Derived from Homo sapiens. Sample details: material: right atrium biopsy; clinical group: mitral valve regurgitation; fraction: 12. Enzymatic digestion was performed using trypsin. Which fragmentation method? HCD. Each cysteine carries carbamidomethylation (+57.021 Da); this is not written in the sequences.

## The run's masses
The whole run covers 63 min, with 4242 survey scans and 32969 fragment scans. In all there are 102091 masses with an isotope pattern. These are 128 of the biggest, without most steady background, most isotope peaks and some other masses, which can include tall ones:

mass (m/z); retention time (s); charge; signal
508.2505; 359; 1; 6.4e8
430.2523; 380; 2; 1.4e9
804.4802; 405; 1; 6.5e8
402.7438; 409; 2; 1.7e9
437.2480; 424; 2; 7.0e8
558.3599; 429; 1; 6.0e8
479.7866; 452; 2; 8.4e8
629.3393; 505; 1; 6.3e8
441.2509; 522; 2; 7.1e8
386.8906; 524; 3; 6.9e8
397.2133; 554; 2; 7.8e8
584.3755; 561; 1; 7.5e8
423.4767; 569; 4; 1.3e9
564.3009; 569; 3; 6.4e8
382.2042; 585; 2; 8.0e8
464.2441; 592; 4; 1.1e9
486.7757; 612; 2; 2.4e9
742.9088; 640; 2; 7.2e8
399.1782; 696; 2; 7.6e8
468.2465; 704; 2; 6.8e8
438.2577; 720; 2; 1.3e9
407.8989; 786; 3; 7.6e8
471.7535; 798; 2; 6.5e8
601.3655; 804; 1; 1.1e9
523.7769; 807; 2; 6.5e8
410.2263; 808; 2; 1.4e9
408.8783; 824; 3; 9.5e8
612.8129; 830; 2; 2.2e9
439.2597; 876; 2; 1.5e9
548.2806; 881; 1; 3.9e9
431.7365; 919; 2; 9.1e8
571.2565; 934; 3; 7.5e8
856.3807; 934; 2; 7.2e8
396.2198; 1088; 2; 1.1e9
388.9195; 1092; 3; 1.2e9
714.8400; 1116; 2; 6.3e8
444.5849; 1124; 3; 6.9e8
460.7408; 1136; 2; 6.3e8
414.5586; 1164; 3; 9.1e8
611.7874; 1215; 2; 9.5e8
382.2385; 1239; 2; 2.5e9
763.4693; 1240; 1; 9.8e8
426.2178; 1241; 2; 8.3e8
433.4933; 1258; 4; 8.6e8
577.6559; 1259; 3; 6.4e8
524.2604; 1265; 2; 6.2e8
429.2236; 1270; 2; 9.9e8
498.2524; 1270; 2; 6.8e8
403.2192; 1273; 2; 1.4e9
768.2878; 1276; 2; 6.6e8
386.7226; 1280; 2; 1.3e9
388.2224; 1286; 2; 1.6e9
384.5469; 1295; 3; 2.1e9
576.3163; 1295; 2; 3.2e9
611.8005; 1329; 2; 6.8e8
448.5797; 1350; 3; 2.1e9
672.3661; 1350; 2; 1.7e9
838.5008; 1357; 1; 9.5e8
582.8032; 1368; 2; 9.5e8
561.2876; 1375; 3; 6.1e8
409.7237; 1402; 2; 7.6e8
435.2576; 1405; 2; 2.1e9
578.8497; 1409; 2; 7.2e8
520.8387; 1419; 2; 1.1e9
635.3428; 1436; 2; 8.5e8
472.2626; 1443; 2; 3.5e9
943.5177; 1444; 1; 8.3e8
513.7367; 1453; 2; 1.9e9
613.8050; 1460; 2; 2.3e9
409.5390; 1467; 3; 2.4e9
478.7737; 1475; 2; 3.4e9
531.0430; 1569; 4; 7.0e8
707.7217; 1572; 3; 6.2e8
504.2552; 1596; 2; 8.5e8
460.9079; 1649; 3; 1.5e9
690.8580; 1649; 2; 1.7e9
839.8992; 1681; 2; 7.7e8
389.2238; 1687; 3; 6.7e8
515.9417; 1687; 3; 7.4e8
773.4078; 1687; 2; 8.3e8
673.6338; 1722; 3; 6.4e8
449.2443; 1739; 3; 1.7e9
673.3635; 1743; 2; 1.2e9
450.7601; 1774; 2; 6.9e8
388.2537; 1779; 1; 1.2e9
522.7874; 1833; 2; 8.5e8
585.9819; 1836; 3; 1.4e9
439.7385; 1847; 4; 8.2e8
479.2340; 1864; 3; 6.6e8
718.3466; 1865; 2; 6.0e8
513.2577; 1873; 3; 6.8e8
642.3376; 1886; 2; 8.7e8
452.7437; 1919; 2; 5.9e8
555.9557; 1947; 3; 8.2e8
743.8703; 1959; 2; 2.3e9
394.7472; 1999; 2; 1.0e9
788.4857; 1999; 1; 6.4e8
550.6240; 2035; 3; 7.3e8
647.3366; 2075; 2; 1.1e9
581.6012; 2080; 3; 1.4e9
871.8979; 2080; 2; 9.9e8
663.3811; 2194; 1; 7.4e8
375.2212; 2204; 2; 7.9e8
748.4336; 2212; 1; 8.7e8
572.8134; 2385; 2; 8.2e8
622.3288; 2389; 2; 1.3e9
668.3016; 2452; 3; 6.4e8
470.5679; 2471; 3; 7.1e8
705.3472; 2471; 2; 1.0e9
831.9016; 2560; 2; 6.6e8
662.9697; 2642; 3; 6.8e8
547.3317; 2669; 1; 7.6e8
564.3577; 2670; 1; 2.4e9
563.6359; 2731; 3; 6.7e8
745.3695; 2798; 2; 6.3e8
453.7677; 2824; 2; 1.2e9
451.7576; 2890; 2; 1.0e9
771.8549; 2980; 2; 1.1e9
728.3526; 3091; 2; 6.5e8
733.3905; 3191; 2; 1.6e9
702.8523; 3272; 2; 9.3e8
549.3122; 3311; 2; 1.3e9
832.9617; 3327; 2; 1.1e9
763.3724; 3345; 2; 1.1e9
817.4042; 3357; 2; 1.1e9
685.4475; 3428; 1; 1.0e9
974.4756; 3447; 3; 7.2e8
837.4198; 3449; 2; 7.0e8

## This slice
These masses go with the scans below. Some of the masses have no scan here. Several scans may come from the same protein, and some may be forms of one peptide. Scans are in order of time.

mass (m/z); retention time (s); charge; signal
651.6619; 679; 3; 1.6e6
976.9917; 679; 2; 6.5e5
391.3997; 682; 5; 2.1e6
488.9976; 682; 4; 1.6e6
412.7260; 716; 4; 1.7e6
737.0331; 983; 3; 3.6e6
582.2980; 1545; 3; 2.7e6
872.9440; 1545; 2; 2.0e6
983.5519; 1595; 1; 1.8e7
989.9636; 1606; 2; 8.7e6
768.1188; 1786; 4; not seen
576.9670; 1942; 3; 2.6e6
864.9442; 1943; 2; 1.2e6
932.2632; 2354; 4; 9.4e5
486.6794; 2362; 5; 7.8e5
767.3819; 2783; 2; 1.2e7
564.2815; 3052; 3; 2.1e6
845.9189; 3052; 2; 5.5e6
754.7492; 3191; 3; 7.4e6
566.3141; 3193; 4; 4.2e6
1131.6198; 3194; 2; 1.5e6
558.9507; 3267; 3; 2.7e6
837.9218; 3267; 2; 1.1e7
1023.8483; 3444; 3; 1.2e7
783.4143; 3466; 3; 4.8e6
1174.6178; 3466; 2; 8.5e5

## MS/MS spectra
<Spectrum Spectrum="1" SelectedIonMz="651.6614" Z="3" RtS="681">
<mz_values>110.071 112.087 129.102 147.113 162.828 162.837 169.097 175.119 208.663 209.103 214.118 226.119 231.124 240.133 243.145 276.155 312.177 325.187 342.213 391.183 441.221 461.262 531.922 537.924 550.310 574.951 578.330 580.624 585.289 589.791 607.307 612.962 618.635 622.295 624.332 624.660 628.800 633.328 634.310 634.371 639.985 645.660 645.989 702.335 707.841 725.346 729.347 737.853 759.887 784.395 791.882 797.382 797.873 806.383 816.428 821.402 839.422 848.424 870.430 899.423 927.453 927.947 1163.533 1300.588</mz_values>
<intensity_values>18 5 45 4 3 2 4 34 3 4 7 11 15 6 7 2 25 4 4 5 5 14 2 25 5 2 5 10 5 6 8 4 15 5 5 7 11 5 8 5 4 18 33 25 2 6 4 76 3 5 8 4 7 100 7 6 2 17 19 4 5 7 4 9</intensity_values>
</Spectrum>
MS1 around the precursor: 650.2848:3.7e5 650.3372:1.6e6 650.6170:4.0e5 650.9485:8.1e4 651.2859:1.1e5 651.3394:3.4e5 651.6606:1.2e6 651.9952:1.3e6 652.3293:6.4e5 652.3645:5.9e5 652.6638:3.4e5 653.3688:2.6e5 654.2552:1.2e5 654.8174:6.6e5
Suggested sequence: VNKHAFSGGRDTIEEHR (99%)
From: Tryptophan--tRNA ligase, cytoplasmic (WARS1, P23381)
Fragment assignments: 175.119 (y1); 312.177 (y2); 441.221 (y3); 899.423 (y7); 628.800 (y11^2); 702.335 (y12^2); 737.853 (y13^2); 806.383 (y14^2); 537.924 (y14^3); 870.430 (y15^2); 580.624 (y15^3); 927.453 (y16^2); 618.635 (y16^3); 214.118 (b2); 342.213 (b3); 550.310 (b5); 585.289 (b11^2); 821.402 (b15^2); 729.347 (y13-NH3^2); 797.382 (y14-H2O^2); 797.873 (y14-NH3^2); 325.187 (b3-NH3); 461.262 (b4-H2O); 645.660 (parent-H2O^3); 645.989 (parent-NH3^3); 209.103 (int. HA); 243.145 (int. NK); 110.071 (imm H); 112.087 (imm R-NH3)

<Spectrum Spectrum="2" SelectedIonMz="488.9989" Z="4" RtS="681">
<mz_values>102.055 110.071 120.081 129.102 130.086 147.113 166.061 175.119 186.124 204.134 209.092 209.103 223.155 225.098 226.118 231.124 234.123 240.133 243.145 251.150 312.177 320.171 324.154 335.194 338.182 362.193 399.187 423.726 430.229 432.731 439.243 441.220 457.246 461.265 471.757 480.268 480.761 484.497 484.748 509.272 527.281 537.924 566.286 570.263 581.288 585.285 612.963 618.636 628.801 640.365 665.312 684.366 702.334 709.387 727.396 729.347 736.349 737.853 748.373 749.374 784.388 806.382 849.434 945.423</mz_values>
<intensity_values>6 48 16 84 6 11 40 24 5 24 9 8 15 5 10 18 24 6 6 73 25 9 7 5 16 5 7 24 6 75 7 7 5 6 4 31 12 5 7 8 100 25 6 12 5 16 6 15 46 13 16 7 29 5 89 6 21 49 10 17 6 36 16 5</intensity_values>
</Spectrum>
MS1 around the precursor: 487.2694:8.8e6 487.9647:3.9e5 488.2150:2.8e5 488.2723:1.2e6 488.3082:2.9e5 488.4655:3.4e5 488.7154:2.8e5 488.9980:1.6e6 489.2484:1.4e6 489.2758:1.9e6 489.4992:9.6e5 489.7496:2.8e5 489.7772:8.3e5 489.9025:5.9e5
The same neutral mass as scan 1, at another charge and at about the same time. Recurring here: that scan's y2, y3, y11^2, y12^2, y13^2, y14^2, y14^3 and y16^3.
Suggested sequence: VNKHAFSGGRDTIEEHR (99%)
From: Tryptophan--tRNA ligase, cytoplasmic (WARS1, P23381)
Fragment assignments: 175.119 (y1); 312.177 (y2); 441.220 (y3); 570.263 (y4); 784.388 (y6); 628.801 (y11^2); 702.334 (y12^2); 737.853 (y13^2); 806.382 (y14^2); 537.924 (y14^3); 618.636 (y16^3); 729.347 (y13-NH3^2); 461.265 (b4-H2O); 748.373 (b14-NH3^2); 186.124 (a2); 484.497 (parent-H2O^4); 102.055 (imm E); 110.071 (imm H); 120.081 (imm F); 484.748 (parent-H2O^4 iso1)

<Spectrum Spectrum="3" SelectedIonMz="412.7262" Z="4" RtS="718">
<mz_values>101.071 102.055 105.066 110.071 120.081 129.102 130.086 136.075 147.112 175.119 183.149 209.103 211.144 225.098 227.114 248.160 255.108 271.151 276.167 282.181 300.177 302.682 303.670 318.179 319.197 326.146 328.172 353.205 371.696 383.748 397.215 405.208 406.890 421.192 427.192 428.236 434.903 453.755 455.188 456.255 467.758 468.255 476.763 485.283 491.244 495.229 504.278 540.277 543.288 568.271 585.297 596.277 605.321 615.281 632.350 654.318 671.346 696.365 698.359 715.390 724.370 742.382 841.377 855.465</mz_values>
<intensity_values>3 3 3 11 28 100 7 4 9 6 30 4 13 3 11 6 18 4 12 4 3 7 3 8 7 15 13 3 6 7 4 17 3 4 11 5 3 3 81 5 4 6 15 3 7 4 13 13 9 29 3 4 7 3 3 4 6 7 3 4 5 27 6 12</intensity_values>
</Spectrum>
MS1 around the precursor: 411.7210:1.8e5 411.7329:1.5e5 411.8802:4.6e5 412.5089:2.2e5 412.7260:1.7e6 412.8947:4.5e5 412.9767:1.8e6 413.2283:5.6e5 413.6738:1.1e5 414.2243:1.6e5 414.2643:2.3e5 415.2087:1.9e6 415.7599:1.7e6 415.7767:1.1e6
Suggested sequence: no confident match
A peptide near this m/z would explain some peaks: KRAEFTVETR (3+, m/z 412.89): 175.119 (y1); 276.167 (y2); 405.208 (y3); 485.283 (b4); 504.278 (y4); 605.321 (y5); 632.350 (b5)

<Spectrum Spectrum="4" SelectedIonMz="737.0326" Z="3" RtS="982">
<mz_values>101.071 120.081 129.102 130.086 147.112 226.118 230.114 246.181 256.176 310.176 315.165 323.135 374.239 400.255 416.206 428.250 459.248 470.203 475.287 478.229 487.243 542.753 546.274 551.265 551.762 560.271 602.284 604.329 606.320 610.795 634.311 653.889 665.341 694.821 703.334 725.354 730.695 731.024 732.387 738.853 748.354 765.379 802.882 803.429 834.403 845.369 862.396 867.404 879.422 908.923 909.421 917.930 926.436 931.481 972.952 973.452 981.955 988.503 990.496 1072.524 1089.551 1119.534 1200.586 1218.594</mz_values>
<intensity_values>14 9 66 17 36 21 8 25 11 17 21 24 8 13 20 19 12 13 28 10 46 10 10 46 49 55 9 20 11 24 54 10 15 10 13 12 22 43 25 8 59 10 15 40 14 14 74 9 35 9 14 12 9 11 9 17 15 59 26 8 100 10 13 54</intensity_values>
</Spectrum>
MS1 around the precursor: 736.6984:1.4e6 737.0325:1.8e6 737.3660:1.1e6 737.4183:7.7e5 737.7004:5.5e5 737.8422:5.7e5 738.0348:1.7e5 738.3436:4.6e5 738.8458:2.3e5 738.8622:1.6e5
Suggested sequence: RVCAFNNKETGQAQETQVK at M+1 (99%)
From: GTPase IMAP family member 8 (GIMAP8, Q8ND71)
Fragment assignments: 147.112 (y1); 246.181 (y2); 374.239 (y3); 475.287 (y4); 604.329 (y5); 732.387 (y6); 803.429 (y7); 931.481 (y8); 988.503 (y9); 1089.551 (y10); 1218.594 (y11); 256.176 (b2); 416.206 (b3); 487.243 (b4); 634.311 (b5); 748.354 (b6); 862.396 (b7); 990.496 (b8); 1119.534 (b9); 560.271 (b9^2); 610.795 (b10^2); 703.334 (b12^2); 738.853 (b13^2); 802.882 (b14^2); 867.404 (b15^2); 917.930 (b16^2); 981.955 (b17^2); 129.102 (y1-H2O); 130.086 (y1-NH3); 1072.524 (y10-NH3); 1200.586 (y11-H2O); 665.341 (y12-NH3^2); 120.081 (b2-NH3^2); 845.369 (b7-NH3); 551.265 (b9-H2O^2); 551.762 (b9-NH3^2); 602.284 (b10-NH3^2); 694.821 (b12-NH3^2); 908.923 (b16-H2O^2); 909.421 (b16-NH3^2); 972.952 (b17-H2O^2); 459.248 (a4); 606.320 (a5); 834.403 (a7); 730.695 (parent-H2O^3); 731.024 (parent-NH3^3); 230.114 (int. TQ); 101.071 (imm Q); 973.452 (b17-H2O^2 iso1)

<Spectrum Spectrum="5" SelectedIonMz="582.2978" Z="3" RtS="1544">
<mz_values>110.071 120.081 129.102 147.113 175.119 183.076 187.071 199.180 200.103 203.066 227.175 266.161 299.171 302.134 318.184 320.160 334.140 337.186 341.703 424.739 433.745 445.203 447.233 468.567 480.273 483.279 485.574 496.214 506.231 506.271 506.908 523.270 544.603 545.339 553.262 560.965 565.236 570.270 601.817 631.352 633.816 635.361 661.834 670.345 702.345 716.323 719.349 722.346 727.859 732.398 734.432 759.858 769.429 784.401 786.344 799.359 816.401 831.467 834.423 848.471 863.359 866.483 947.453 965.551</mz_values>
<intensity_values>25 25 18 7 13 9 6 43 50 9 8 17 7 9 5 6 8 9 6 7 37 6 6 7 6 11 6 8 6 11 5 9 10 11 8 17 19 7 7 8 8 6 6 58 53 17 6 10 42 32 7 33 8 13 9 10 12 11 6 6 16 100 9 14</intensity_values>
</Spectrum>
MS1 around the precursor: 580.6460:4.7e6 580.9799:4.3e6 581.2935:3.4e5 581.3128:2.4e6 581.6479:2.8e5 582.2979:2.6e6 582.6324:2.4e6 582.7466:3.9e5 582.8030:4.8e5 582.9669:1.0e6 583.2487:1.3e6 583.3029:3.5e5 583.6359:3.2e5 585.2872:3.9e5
Suggested sequence: LLDHRVPQTDM[Oxidation]TFR (99%)
From: Apolipoprotein B-100 (APOB, P04114)
Fragment assignments: 175.119 (y1); 570.270 (y4); 786.344 (y6); 506.231 (y8^2); 633.816 (y10^2); 702.345 (y11^2); 468.567 (y11^3); 759.858 (y12^2); 506.908 (y12^3); 816.401 (y13^2); 544.603 (y13^3); 227.175 (b2); 635.361 (b5); 318.184 (b5^2); 734.432 (b6); 480.273 (b8^2); 661.834 (b11^2); 506.271 (y4-CH4SO); 722.346 (y6-CH4SO); 947.453 (y8-CH4SO); 601.817 (y10-CH4SO^2); 670.345 (y11-CH4SO^2); 727.859 (y12-CH4SO^2); 784.401 (y13-CH4SO^2); 199.180 (a2); 560.965 (parent-CH4SO^3); 110.071 (imm H); 120.081 (imm F)

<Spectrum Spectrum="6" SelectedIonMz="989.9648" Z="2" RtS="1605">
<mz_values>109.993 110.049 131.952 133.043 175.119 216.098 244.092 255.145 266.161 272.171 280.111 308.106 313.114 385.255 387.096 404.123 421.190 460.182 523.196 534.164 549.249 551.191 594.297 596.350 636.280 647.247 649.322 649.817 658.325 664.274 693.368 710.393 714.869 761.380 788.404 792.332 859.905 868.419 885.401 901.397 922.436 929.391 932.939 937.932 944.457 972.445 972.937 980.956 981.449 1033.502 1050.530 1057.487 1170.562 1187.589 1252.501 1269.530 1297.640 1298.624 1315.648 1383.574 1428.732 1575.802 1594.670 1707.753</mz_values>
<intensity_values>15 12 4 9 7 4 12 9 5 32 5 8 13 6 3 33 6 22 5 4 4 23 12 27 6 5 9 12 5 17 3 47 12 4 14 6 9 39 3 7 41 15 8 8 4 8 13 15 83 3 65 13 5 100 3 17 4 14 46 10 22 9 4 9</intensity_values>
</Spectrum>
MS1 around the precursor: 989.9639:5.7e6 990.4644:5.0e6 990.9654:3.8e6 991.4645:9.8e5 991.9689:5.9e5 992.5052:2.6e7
Suggested sequence: not identified

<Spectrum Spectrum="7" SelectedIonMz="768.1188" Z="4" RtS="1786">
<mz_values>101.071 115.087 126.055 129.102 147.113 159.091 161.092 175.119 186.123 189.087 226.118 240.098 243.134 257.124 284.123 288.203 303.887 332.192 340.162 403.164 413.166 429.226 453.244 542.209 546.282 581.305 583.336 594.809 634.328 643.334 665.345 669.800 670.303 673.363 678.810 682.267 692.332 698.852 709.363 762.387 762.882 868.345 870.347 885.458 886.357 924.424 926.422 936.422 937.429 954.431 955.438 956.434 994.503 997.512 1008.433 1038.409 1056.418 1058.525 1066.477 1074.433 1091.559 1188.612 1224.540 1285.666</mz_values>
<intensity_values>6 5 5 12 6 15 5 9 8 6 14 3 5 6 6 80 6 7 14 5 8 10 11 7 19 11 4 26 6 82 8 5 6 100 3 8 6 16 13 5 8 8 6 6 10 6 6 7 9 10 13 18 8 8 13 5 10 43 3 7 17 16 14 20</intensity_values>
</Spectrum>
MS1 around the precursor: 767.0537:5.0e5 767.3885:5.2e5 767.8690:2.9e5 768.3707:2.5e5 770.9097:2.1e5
Suggested sequence: TSPGEEEGTWPQNLQQPPPPGQHKDGQK at M+2 (90%)
From: Isoform 2 of Spectrin beta chain, erythrocytic (SPTB, P11277-2)
Fragment assignments: 147.113 (y1); 332.192 (y3); 994.503 (y9); 1091.559 (y10); 546.282 (y10^2); 1188.612 (y11); 594.809 (y11^2); 1285.666 (y12); 643.334 (y12^2); 429.226 (y12^3); 997.512 (y18^2); 665.345 (y18^3); 189.087 (b2); 1074.433 (b10); 129.102 (y1-H2O); 634.328 (y12-H2O^2); 698.852 (y13-NH3^2); 762.387 (y14-H2O^2); 762.882 (y14-NH3^2); 870.347 (b9-H2O); 1056.418 (b10-H2O); 161.092 (a2); 284.123 (int. PGE); 340.162 (int. PQN); 413.166 (int. PGEE); 453.244 (int. PQNL); 542.209 (int. PGEEE); 581.305 (int. PQNLQ); 709.363 (int. PQNLQQ); 101.071 (imm Q); 159.091 (imm W)

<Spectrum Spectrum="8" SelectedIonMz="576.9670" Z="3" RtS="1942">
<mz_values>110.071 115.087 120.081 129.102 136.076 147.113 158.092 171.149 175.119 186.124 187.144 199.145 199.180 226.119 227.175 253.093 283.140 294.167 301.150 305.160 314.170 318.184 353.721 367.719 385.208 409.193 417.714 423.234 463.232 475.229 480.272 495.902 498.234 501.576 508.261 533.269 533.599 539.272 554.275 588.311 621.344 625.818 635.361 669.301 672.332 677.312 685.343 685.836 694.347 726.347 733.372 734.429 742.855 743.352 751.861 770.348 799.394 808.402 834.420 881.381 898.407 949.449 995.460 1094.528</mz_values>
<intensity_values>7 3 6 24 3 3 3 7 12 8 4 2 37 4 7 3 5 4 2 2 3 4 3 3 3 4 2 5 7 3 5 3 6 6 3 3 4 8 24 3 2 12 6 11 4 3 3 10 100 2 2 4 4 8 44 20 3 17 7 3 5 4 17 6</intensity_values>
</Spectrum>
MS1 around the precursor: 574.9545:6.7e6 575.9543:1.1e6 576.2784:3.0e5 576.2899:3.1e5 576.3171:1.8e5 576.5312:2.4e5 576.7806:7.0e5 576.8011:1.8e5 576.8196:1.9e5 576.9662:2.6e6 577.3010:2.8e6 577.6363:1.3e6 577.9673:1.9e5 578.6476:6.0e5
Relative to scan 5, this peptide measures about 15.99 Da lighter. Recurring here: that scan's b2, b5, b5^2, b6, b8^2 and y1. Moved by the same mass, divided by the ion's charge: that scan's y4 to 554.275, y6 to 770.348, y8^2 to 498.234, y10^2 to 625.818, y11^2 to 694.347.
Suggested sequence: LLDHRVPQTDMTFR (99%)
From: Apolipoprotein B-100 (APOB, P04114)
Fragment assignments: 175.119 (y1); 423.234 (y3); 554.275 (y4); 669.301 (y5); 770.348 (y6); 898.407 (y7); 995.460 (y8); 498.234 (y8^2); 1094.528 (y9); 625.818 (y10^2); 694.347 (y11^2); 463.232 (y11^3); 751.861 (y12^2); 501.576 (y12^3); 808.402 (y13^2); 539.272 (y13^3); 227.175 (b2); 635.361 (b5); 318.184 (b5^2); 734.429 (b6); 367.719 (b6^2); 480.272 (b8^2); 588.311 (b10^2); 158.092 (y1-NH3); 305.160 (y2-NH3); 881.381 (y7-NH3); 685.343 (y11-H2O^2); 685.836 (y11-NH3^2); 742.855 (y12-H2O^2); 743.352 (y12-NH3^2); 799.394 (y13-H2O^2); 199.180 (a2); 226.119 (int. PQ); 253.093 (int. DH); 294.167 (int. HR); 409.193 (int. DHR); 508.261 (int. DHRV); 110.071 (imm H); 120.081 (imm F)

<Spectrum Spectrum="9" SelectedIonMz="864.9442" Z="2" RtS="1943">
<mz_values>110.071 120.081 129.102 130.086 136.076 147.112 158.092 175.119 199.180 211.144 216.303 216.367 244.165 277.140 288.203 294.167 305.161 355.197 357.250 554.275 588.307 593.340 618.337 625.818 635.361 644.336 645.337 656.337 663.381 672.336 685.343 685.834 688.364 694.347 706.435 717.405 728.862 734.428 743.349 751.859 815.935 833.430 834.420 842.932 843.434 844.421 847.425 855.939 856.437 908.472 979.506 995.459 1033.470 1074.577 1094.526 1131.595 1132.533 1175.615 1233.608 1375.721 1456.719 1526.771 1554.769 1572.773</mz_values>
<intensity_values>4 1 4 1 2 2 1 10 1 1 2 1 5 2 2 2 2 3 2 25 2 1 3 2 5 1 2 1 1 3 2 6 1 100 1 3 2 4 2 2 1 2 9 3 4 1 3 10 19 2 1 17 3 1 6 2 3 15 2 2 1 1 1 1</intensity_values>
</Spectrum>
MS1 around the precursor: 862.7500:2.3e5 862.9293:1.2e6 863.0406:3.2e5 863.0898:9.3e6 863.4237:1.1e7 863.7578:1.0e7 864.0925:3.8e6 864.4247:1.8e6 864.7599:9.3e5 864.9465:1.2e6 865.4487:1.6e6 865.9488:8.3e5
The same neutral mass as scan 8, at another charge and at about the same time. The peaks in common include that scan's b10^2, y1, y4, y8, y9, y10^2, y11^2 and y12^2.
Suggested sequence: LLDHRVPQTDMTFR (99%)
From: Apolipoprotein B-100 (APOB, P04114)
Fragment assignments: 175.119 (y1); 554.275 (y4); 995.459 (y8); 1094.526 (y9); 625.818 (y10^2); 694.347 (y11^2); 751.859 (y12^2); 635.361 (b5); 734.428 (b6); 1175.615 (b10); 588.307 (b10^2); 1554.769 (b13); 158.092 (y1-NH3); 305.161 (y2-NH3); 1233.608 (y10-NH3); 685.343 (y11-H2O^2); 685.834 (y11-NH3^2); 743.349 (y12-NH3^2); 618.337 (b5-NH3); 717.405 (b6-NH3); 199.180 (a2); 706.435 (a6); 1526.771 (a13); 855.939 (parent-H2O^2); 856.437 (parent-NH3^2); 294.167 (int. HR); 110.071 (imm H); 120.081 (imm F)

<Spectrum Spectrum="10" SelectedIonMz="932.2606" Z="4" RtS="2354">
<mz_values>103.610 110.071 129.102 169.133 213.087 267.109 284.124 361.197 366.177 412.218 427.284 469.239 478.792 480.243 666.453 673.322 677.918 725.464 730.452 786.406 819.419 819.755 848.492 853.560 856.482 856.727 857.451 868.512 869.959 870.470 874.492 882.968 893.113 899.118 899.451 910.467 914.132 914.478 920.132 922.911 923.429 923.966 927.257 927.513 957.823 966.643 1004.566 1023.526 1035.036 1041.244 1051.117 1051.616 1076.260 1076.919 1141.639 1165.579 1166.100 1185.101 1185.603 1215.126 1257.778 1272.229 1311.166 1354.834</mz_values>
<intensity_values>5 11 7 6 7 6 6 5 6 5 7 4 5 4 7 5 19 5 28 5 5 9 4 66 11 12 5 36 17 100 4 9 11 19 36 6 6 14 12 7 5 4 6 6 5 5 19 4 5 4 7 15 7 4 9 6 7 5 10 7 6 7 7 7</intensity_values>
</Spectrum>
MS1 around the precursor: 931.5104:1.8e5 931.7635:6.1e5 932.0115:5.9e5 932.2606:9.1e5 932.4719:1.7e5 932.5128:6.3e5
Suggested sequence: ETAPVSQPENKPESKPGPVGPELPPGHIPIQVIRK at M+3 (30%) / ETAPVSQPEN[Deamidated]KPESKPGPVGPELPPGHIPIQVIRK at M+2 (25%) / ETAPVSQ[Deamidated]PENKPESKPGPVGPELPPGHIPIQVIRK at M+2 (5%)
From: BAG family molecular chaperone regulator 3 (BAG3, O95817), if the peptide is right
Fragment assignments for the first candidate: 853.560 (y7); 427.284 (y7^2); 966.643 (y8); 1257.778 (y11); 1354.834 (y12); 677.918 (y12^2); 1051.117 (y20^2); 1185.101 (b23^2); 129.102 (y1-H2O); 213.087 (b2-H2O); 284.124 (b3-H2O); 480.243 (b5-H2O); 927.257 (parent-NH3^4); 412.218 (int. PVSQ); 469.239 (int. PENK); 110.071 (imm H); 927.513 (parent-NH3^4 iso1); 1051.616 (y20^2 iso1); 1185.603 (b23^2 iso1)

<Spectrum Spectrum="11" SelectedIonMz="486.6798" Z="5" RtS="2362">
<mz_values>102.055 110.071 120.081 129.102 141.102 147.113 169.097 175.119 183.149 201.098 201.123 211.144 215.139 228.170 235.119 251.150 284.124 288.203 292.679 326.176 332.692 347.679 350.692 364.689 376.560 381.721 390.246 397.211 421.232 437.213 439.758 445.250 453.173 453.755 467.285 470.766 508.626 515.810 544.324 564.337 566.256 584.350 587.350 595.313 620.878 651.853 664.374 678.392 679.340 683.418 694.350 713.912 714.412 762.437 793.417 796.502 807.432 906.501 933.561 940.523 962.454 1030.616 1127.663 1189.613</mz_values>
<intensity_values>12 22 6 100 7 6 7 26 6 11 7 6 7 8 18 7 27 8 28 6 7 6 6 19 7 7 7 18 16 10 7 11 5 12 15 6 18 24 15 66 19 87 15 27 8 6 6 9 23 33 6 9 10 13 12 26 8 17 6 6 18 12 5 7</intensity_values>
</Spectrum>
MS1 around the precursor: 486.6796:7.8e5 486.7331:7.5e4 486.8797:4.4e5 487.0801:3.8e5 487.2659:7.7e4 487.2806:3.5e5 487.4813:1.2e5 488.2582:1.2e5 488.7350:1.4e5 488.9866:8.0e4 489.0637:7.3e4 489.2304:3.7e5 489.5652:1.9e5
Suggested sequence: VKLEGHELPADLPPHLVPPSKR (98%)
From: EH domain-containing protein 1 (EHD1, Q9H4M9)
Fragment assignments: 175.119 (y1); 390.246 (y3); 584.350 (y5); 292.679 (y5^2); 683.418 (y6); 796.502 (y7); 933.561 (y8); 467.285 (y8^2); 1030.616 (y9); 515.810 (y9^2); 1127.663 (y10); 564.337 (y10^2); 376.560 (y10^3); 620.878 (y11^2); 678.392 (y12^2); 713.912 (y13^2); 762.437 (y14^2); 508.626 (y14^3); 228.170 (b2); 664.374 (b6); 332.692 (b6^2); 793.417 (b7); 397.211 (b7^2); 906.501 (b8); 453.755 (b8^2); 1189.613 (b11); 595.313 (b11^2); 651.853 (b12^2); 211.144 (b2-NH3); 141.102 (int. PA-CO); 169.097 (int. PA); 235.119 (int. PH); 251.150 (int. HL); 284.124 (int. PAD); 437.213 (int. LEGH); 453.173 (int. EGHE); 544.324 (int. PPHLV); 102.055 (imm E); 110.071 (imm H); 714.412 (y13^2 iso1)

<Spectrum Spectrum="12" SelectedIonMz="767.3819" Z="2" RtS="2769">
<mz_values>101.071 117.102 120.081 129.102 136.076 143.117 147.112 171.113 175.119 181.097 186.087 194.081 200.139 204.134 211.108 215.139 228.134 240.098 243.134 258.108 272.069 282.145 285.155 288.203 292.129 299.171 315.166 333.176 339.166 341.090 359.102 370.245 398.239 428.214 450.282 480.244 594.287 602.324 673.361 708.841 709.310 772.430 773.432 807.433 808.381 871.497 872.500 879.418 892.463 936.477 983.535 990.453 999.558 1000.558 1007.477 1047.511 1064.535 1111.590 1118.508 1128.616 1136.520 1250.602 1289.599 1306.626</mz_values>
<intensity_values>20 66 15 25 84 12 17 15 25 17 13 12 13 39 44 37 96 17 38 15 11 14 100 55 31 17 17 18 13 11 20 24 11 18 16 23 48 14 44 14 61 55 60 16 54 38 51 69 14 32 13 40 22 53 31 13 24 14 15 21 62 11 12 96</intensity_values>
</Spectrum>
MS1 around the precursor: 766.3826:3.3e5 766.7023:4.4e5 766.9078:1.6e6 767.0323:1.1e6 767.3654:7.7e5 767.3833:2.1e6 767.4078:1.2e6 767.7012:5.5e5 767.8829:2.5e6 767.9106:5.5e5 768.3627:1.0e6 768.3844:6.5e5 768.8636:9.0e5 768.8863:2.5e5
Suggested sequence: VQGLEQAVDNFEGK (99%)
From: BAG family molecular chaperone regulator 3 (BAG3, O95817)
Fragment assignments: 147.112 (y1); 204.134 (y2); 333.176 (y3); 480.244 (y4); 594.287 (y5); 709.310 (y6); 808.381 (y7); 879.418 (y8); 1007.477 (y9); 1136.520 (y10); 1306.626 (y12); 228.134 (b2); 285.155 (b3); 398.239 (b4); 129.102 (y1-H2O); 315.166 (y3-H2O); 990.453 (y9-NH3); 1118.508 (y10-H2O); 1289.599 (y12-NH3); 708.841 (y13-H2O^2); 211.108 (b2-NH3); 807.433 (b8-H2O); 200.139 (a2); 370.245 (a4); 143.117 (int. GL-CO); 171.113 (int. GL); 186.087 (int. QG); 215.139 (int. LE-CO); 240.098 (int. EQ-H2O); 243.134 (int. LE); 258.108 (int. EQ); 299.171 (int. QGL); 428.214 (int. QGLE); 101.071 (imm Q); 120.081 (imm F)

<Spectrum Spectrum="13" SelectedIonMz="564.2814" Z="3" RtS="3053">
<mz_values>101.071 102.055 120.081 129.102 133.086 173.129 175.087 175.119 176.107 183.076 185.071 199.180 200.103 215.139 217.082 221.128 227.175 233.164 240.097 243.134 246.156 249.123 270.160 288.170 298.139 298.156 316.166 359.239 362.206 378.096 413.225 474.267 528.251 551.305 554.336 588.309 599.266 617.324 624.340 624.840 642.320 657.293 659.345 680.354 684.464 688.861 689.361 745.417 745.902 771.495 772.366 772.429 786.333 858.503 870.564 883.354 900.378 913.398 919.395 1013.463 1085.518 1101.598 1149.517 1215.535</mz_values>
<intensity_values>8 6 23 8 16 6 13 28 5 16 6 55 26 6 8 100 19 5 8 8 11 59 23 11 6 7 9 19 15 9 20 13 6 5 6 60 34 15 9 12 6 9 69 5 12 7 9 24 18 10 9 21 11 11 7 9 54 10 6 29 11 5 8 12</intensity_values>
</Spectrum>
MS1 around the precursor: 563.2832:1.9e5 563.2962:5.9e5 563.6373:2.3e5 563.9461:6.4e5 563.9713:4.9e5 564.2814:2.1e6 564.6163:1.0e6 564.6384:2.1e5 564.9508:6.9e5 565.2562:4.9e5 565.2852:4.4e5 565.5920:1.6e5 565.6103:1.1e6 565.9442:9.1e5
Suggested sequence: LLDTVDDM[Oxidation]LANDIAR (99%)
From: EH domain-containing protein 1 (EHD1, Q9H4M9)
Fragment assignments: 175.119 (y1); 246.156 (y2); 359.239 (y3); 474.267 (y4); 588.309 (y5); 659.345 (y6); 772.429 (y7); 1149.517 (y10); 227.175 (b2); 772.366 (b7); 642.320 (y6-NH3); 1085.518 (b10-H2O); 199.180 (a2); 378.096 (int. DDM[Oxidation])

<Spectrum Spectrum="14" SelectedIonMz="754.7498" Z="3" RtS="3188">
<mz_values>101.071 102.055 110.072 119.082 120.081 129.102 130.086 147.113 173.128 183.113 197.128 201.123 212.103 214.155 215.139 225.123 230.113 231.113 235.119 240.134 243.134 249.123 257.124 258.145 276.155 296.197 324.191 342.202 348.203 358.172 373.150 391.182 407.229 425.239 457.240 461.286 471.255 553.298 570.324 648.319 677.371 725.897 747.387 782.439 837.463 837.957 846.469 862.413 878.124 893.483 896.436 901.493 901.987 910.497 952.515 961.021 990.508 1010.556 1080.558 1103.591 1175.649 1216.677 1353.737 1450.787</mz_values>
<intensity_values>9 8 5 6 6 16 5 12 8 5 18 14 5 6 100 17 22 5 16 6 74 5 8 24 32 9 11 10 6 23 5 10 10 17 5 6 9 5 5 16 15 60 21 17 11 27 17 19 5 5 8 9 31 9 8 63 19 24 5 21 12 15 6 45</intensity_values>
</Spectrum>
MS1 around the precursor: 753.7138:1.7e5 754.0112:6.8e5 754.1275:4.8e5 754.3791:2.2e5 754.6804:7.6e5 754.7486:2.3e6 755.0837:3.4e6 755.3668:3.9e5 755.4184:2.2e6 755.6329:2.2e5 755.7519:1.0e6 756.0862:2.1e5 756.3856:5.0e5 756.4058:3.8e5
Suggested sequence: ELVTQQLPHLLKDVGSLDEK (99%)
From: Protein S100-A13 (S100A13, Q99584)
Fragment assignments: 147.113 (y1); 276.155 (y2); 391.182 (y3); 648.319 (y6); 747.387 (y7); 862.413 (y8); 990.508 (y9); 1103.591 (y10); 1216.677 (y11); 1353.737 (y12); 677.371 (y12^2); 1450.787 (y13); 725.897 (y13^2); 782.439 (y14^2); 846.469 (y15^2); 910.497 (y16^2); 961.021 (y17^2); 1010.556 (y18^2); 243.134 (b2); 342.202 (b3); 129.102 (y1-H2O); 130.086 (y1-NH3); 258.145 (y2-H2O); 837.463 (y15-H2O^2); 837.957 (y15-NH3^2); 901.493 (y16-H2O^2); 901.987 (y16-NH3^2); 952.515 (y17-NH3^2); 225.123 (b2-H2O); 324.191 (b3-H2O); 425.239 (b4-H2O); 553.298 (b5-H2O); 102.055 (a1); 215.139 (a2); 173.128 (int. VT-CO); 183.113 (int. VT-H2O); 201.123 (int. VT); 212.103 (int. TQ-H2O); 230.113 (int. TQ); 235.119 (int. PH); 257.124 (int. QQ); 348.203 (int. LPH); 358.172 (int. TQQ); 457.240 (int. VTQQ); 461.286 (int. LPHL); 471.255 (int. TQQL); 101.071 (imm Q); 110.072 (imm H)

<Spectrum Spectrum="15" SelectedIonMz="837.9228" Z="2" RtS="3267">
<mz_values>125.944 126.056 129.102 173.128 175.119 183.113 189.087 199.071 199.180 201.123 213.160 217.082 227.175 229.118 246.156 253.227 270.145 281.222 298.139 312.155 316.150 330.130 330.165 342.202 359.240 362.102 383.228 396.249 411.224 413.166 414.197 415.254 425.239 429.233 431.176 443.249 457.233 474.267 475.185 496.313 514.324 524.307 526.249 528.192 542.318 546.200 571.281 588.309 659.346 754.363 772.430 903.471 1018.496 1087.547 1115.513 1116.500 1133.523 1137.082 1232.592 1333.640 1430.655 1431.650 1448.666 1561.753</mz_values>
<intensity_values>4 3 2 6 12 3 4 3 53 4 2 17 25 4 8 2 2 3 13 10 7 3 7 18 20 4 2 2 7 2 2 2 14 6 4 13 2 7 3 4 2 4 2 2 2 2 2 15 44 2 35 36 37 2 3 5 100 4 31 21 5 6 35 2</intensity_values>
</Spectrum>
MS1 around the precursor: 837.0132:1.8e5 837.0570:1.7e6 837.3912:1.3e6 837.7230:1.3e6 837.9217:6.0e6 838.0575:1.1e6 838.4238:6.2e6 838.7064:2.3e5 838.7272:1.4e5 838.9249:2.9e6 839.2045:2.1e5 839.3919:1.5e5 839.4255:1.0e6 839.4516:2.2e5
Against scan 13, this peptide measures about 15.99 Da lighter. Shared peaks include scan 13's b2, y1, y2, y3, y4, y5, y6 and y7. Shifted by that mass: that scan's y10 to 1133.523.
Suggested sequence: LLDTVDDMLANDIAR (99%)
From: EH domain-containing protein 1 (EHD1, Q9H4M9)
Fragment assignments: 175.119 (y1); 246.156 (y2); 359.240 (y3); 474.267 (y4); 588.309 (y5); 659.346 (y6); 772.430 (y7); 903.471 (y8); 1018.496 (y9); 1133.523 (y10); 1232.592 (y11); 1333.640 (y12); 1448.666 (y13); 1561.753 (y14); 227.175 (b2); 342.202 (b3); 443.249 (b4); 542.318 (b5); 571.281 (y5-NH3); 1115.513 (y10-H2O); 1116.500 (y10-NH3); 1430.655 (y13-H2O); 1431.650 (y13-NH3); 425.239 (b4-H2O); 524.307 (b5-H2O); 754.363 (b7-H2O); 199.180 (a2); 415.254 (a4); 514.324 (a5); 173.128 (int. TV-CO); 183.113 (int. TV-H2O); 189.087 (int. DT-CO); 199.071 (int. DT-H2O); 201.123 (int. TV); 217.082 (int. DT); 229.118 (int. LD); 298.139 (int. DTV-H2O); 312.155 (int. LDT-H2O); 316.150 (int. DTV); 330.130 (int. VDD); 330.165 (int. LDT); 362.102 (int. DDM); 414.197 (int. LAND); 429.233 (int. LDTV); 431.176 (int. DTVD); 475.185 (int. DDML)

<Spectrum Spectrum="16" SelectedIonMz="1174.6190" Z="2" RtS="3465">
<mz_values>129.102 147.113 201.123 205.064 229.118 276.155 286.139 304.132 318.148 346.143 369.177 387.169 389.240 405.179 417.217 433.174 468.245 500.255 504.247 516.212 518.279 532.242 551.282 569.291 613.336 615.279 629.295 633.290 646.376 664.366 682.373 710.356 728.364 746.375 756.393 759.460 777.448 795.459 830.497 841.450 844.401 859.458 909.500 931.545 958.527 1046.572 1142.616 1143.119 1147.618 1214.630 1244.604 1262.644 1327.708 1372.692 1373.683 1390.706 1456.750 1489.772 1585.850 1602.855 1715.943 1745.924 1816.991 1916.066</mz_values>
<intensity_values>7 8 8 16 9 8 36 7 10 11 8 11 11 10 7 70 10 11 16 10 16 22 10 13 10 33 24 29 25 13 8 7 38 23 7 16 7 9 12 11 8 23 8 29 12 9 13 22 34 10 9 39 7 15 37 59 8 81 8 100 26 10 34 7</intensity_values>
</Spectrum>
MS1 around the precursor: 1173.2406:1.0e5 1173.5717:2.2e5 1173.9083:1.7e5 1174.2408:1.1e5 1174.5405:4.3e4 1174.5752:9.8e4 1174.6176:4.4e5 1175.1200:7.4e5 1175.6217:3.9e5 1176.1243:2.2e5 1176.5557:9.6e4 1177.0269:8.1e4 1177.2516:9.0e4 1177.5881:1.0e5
Suggested sequence: DLGM[Oxidation]VTILVQDTDTALKELEK (99%)
From: Bifunctional epoxide hydrolase 2 (EPHX2, P34913)
Fragment assignments: 147.113 (y1); 276.155 (y2); 389.240 (y3); 518.279 (y4); 646.376 (y5); 759.460 (y6); 830.497 (y7); 931.545 (y8); 1046.572 (y9); 1147.618 (y10); 1262.644 (y11); 1390.706 (y12); 1489.772 (y13); 1602.855 (y14); 1715.943 (y15); 1816.991 (y16); 1916.066 (y17); 229.118 (b2); 286.139 (b3); 433.174 (b4); 532.242 (b5); 633.290 (b6); 746.375 (b7); 859.458 (b8); 958.527 (b9); 129.102 (y1-H2O); 1372.692 (y12-H2O); 1373.683 (y12-NH3); 369.177 (b4-CH4SO); 468.245 (b5-CH4SO); 569.291 (b6-CH4SO); 615.279 (b6-H2O); 682.373 (b7-CH4SO); 728.364 (b7-H2O); 795.459 (b8-CH4SO); 841.450 (b8-H2O); 201.123 (a2); 405.179 (a4); 504.247 (a5); 1142.616 (parent-CH4SO^2); 205.064 (int. GM[Oxidation]); 304.132 (int. GM[Oxidation]V); 318.148 (int. LGM[Oxidation]); 417.217 (int. LGM[Oxidation]V); 1143.119 (parent-CH4SO^2 iso1)

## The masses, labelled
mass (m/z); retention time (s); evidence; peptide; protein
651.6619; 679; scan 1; VNKHAFSGGRDTIEEHR; WARS1
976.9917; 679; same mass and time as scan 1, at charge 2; VNKHAFSGGRDTIEEHR; WARS1
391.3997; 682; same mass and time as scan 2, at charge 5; VNKHAFSGGRDTIEEHR; WARS1
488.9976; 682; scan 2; VNKHAFSGGRDTIEEHR; WARS1
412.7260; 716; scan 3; unknown; -
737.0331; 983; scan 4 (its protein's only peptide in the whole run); RVCAFNNKETGQAQETQVK at M+1; GIMAP8 (rests on one peptide)
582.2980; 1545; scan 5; LLDHRVPQTDM[Oxidation]TFR; APOB
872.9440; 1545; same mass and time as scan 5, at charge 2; LLDHRVPQTDM[Oxidation]TFR; APOB
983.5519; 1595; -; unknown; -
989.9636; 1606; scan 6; unknown; -
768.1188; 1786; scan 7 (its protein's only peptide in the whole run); TSPGEEEGTWPQNLQQPPPPGQHKDGQK at M+2; SPTB (rests on one peptide)
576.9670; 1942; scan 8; LLDHRVPQTDMTFR; APOB
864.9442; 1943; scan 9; LLDHRVPQTDMTFR; APOB
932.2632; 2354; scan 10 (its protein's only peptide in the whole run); ETAPVSQPENKPESKPGPVGPELPPGHIPIQVIRK at M+3 (only a guess); BAG3, if the peptide is right (rests on one peptide)
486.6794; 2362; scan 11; VKLEGHELPADLPPHLVPPSKR; EHD1
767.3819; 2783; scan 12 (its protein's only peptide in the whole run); VQGLEQAVDNFEGK; BAG3 (rests on one peptide)
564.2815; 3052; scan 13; LLDTVDDM[Oxidation]LANDIAR; EHD1
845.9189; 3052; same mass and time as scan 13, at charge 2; LLDTVDDM[Oxidation]LANDIAR; EHD1
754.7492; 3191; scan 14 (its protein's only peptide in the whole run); ELVTQQLPHLLKDVGSLDEK; S100A13 (rests on one peptide)
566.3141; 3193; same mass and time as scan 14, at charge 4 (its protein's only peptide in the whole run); ELVTQQLPHLLKDVGSLDEK; S100A13 (rests on one peptide)
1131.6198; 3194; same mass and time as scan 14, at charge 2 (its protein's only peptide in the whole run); ELVTQQLPHLLKDVGSLDEK; S100A13 (rests on one peptide)
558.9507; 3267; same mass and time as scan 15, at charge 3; LLDTVDDMLANDIAR; EHD1
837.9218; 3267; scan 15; LLDTVDDMLANDIAR; EHD1
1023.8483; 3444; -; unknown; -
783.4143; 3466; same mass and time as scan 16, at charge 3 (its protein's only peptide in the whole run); DLGM[Oxidation]VTILVQDTDTALKELEK; EPHX2 (rests on one peptide)
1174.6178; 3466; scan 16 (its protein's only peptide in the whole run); DLGM[Oxidation]VTILVQDTDTALKELEK; EPHX2 (rests on one peptide)

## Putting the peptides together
- Scans 11, 13 and 15: 2 peptides of EH domain-containing protein 1 (EHD1, Q9H4M9). These scans cover residues 378-392 and 510-531 of its 534 residues.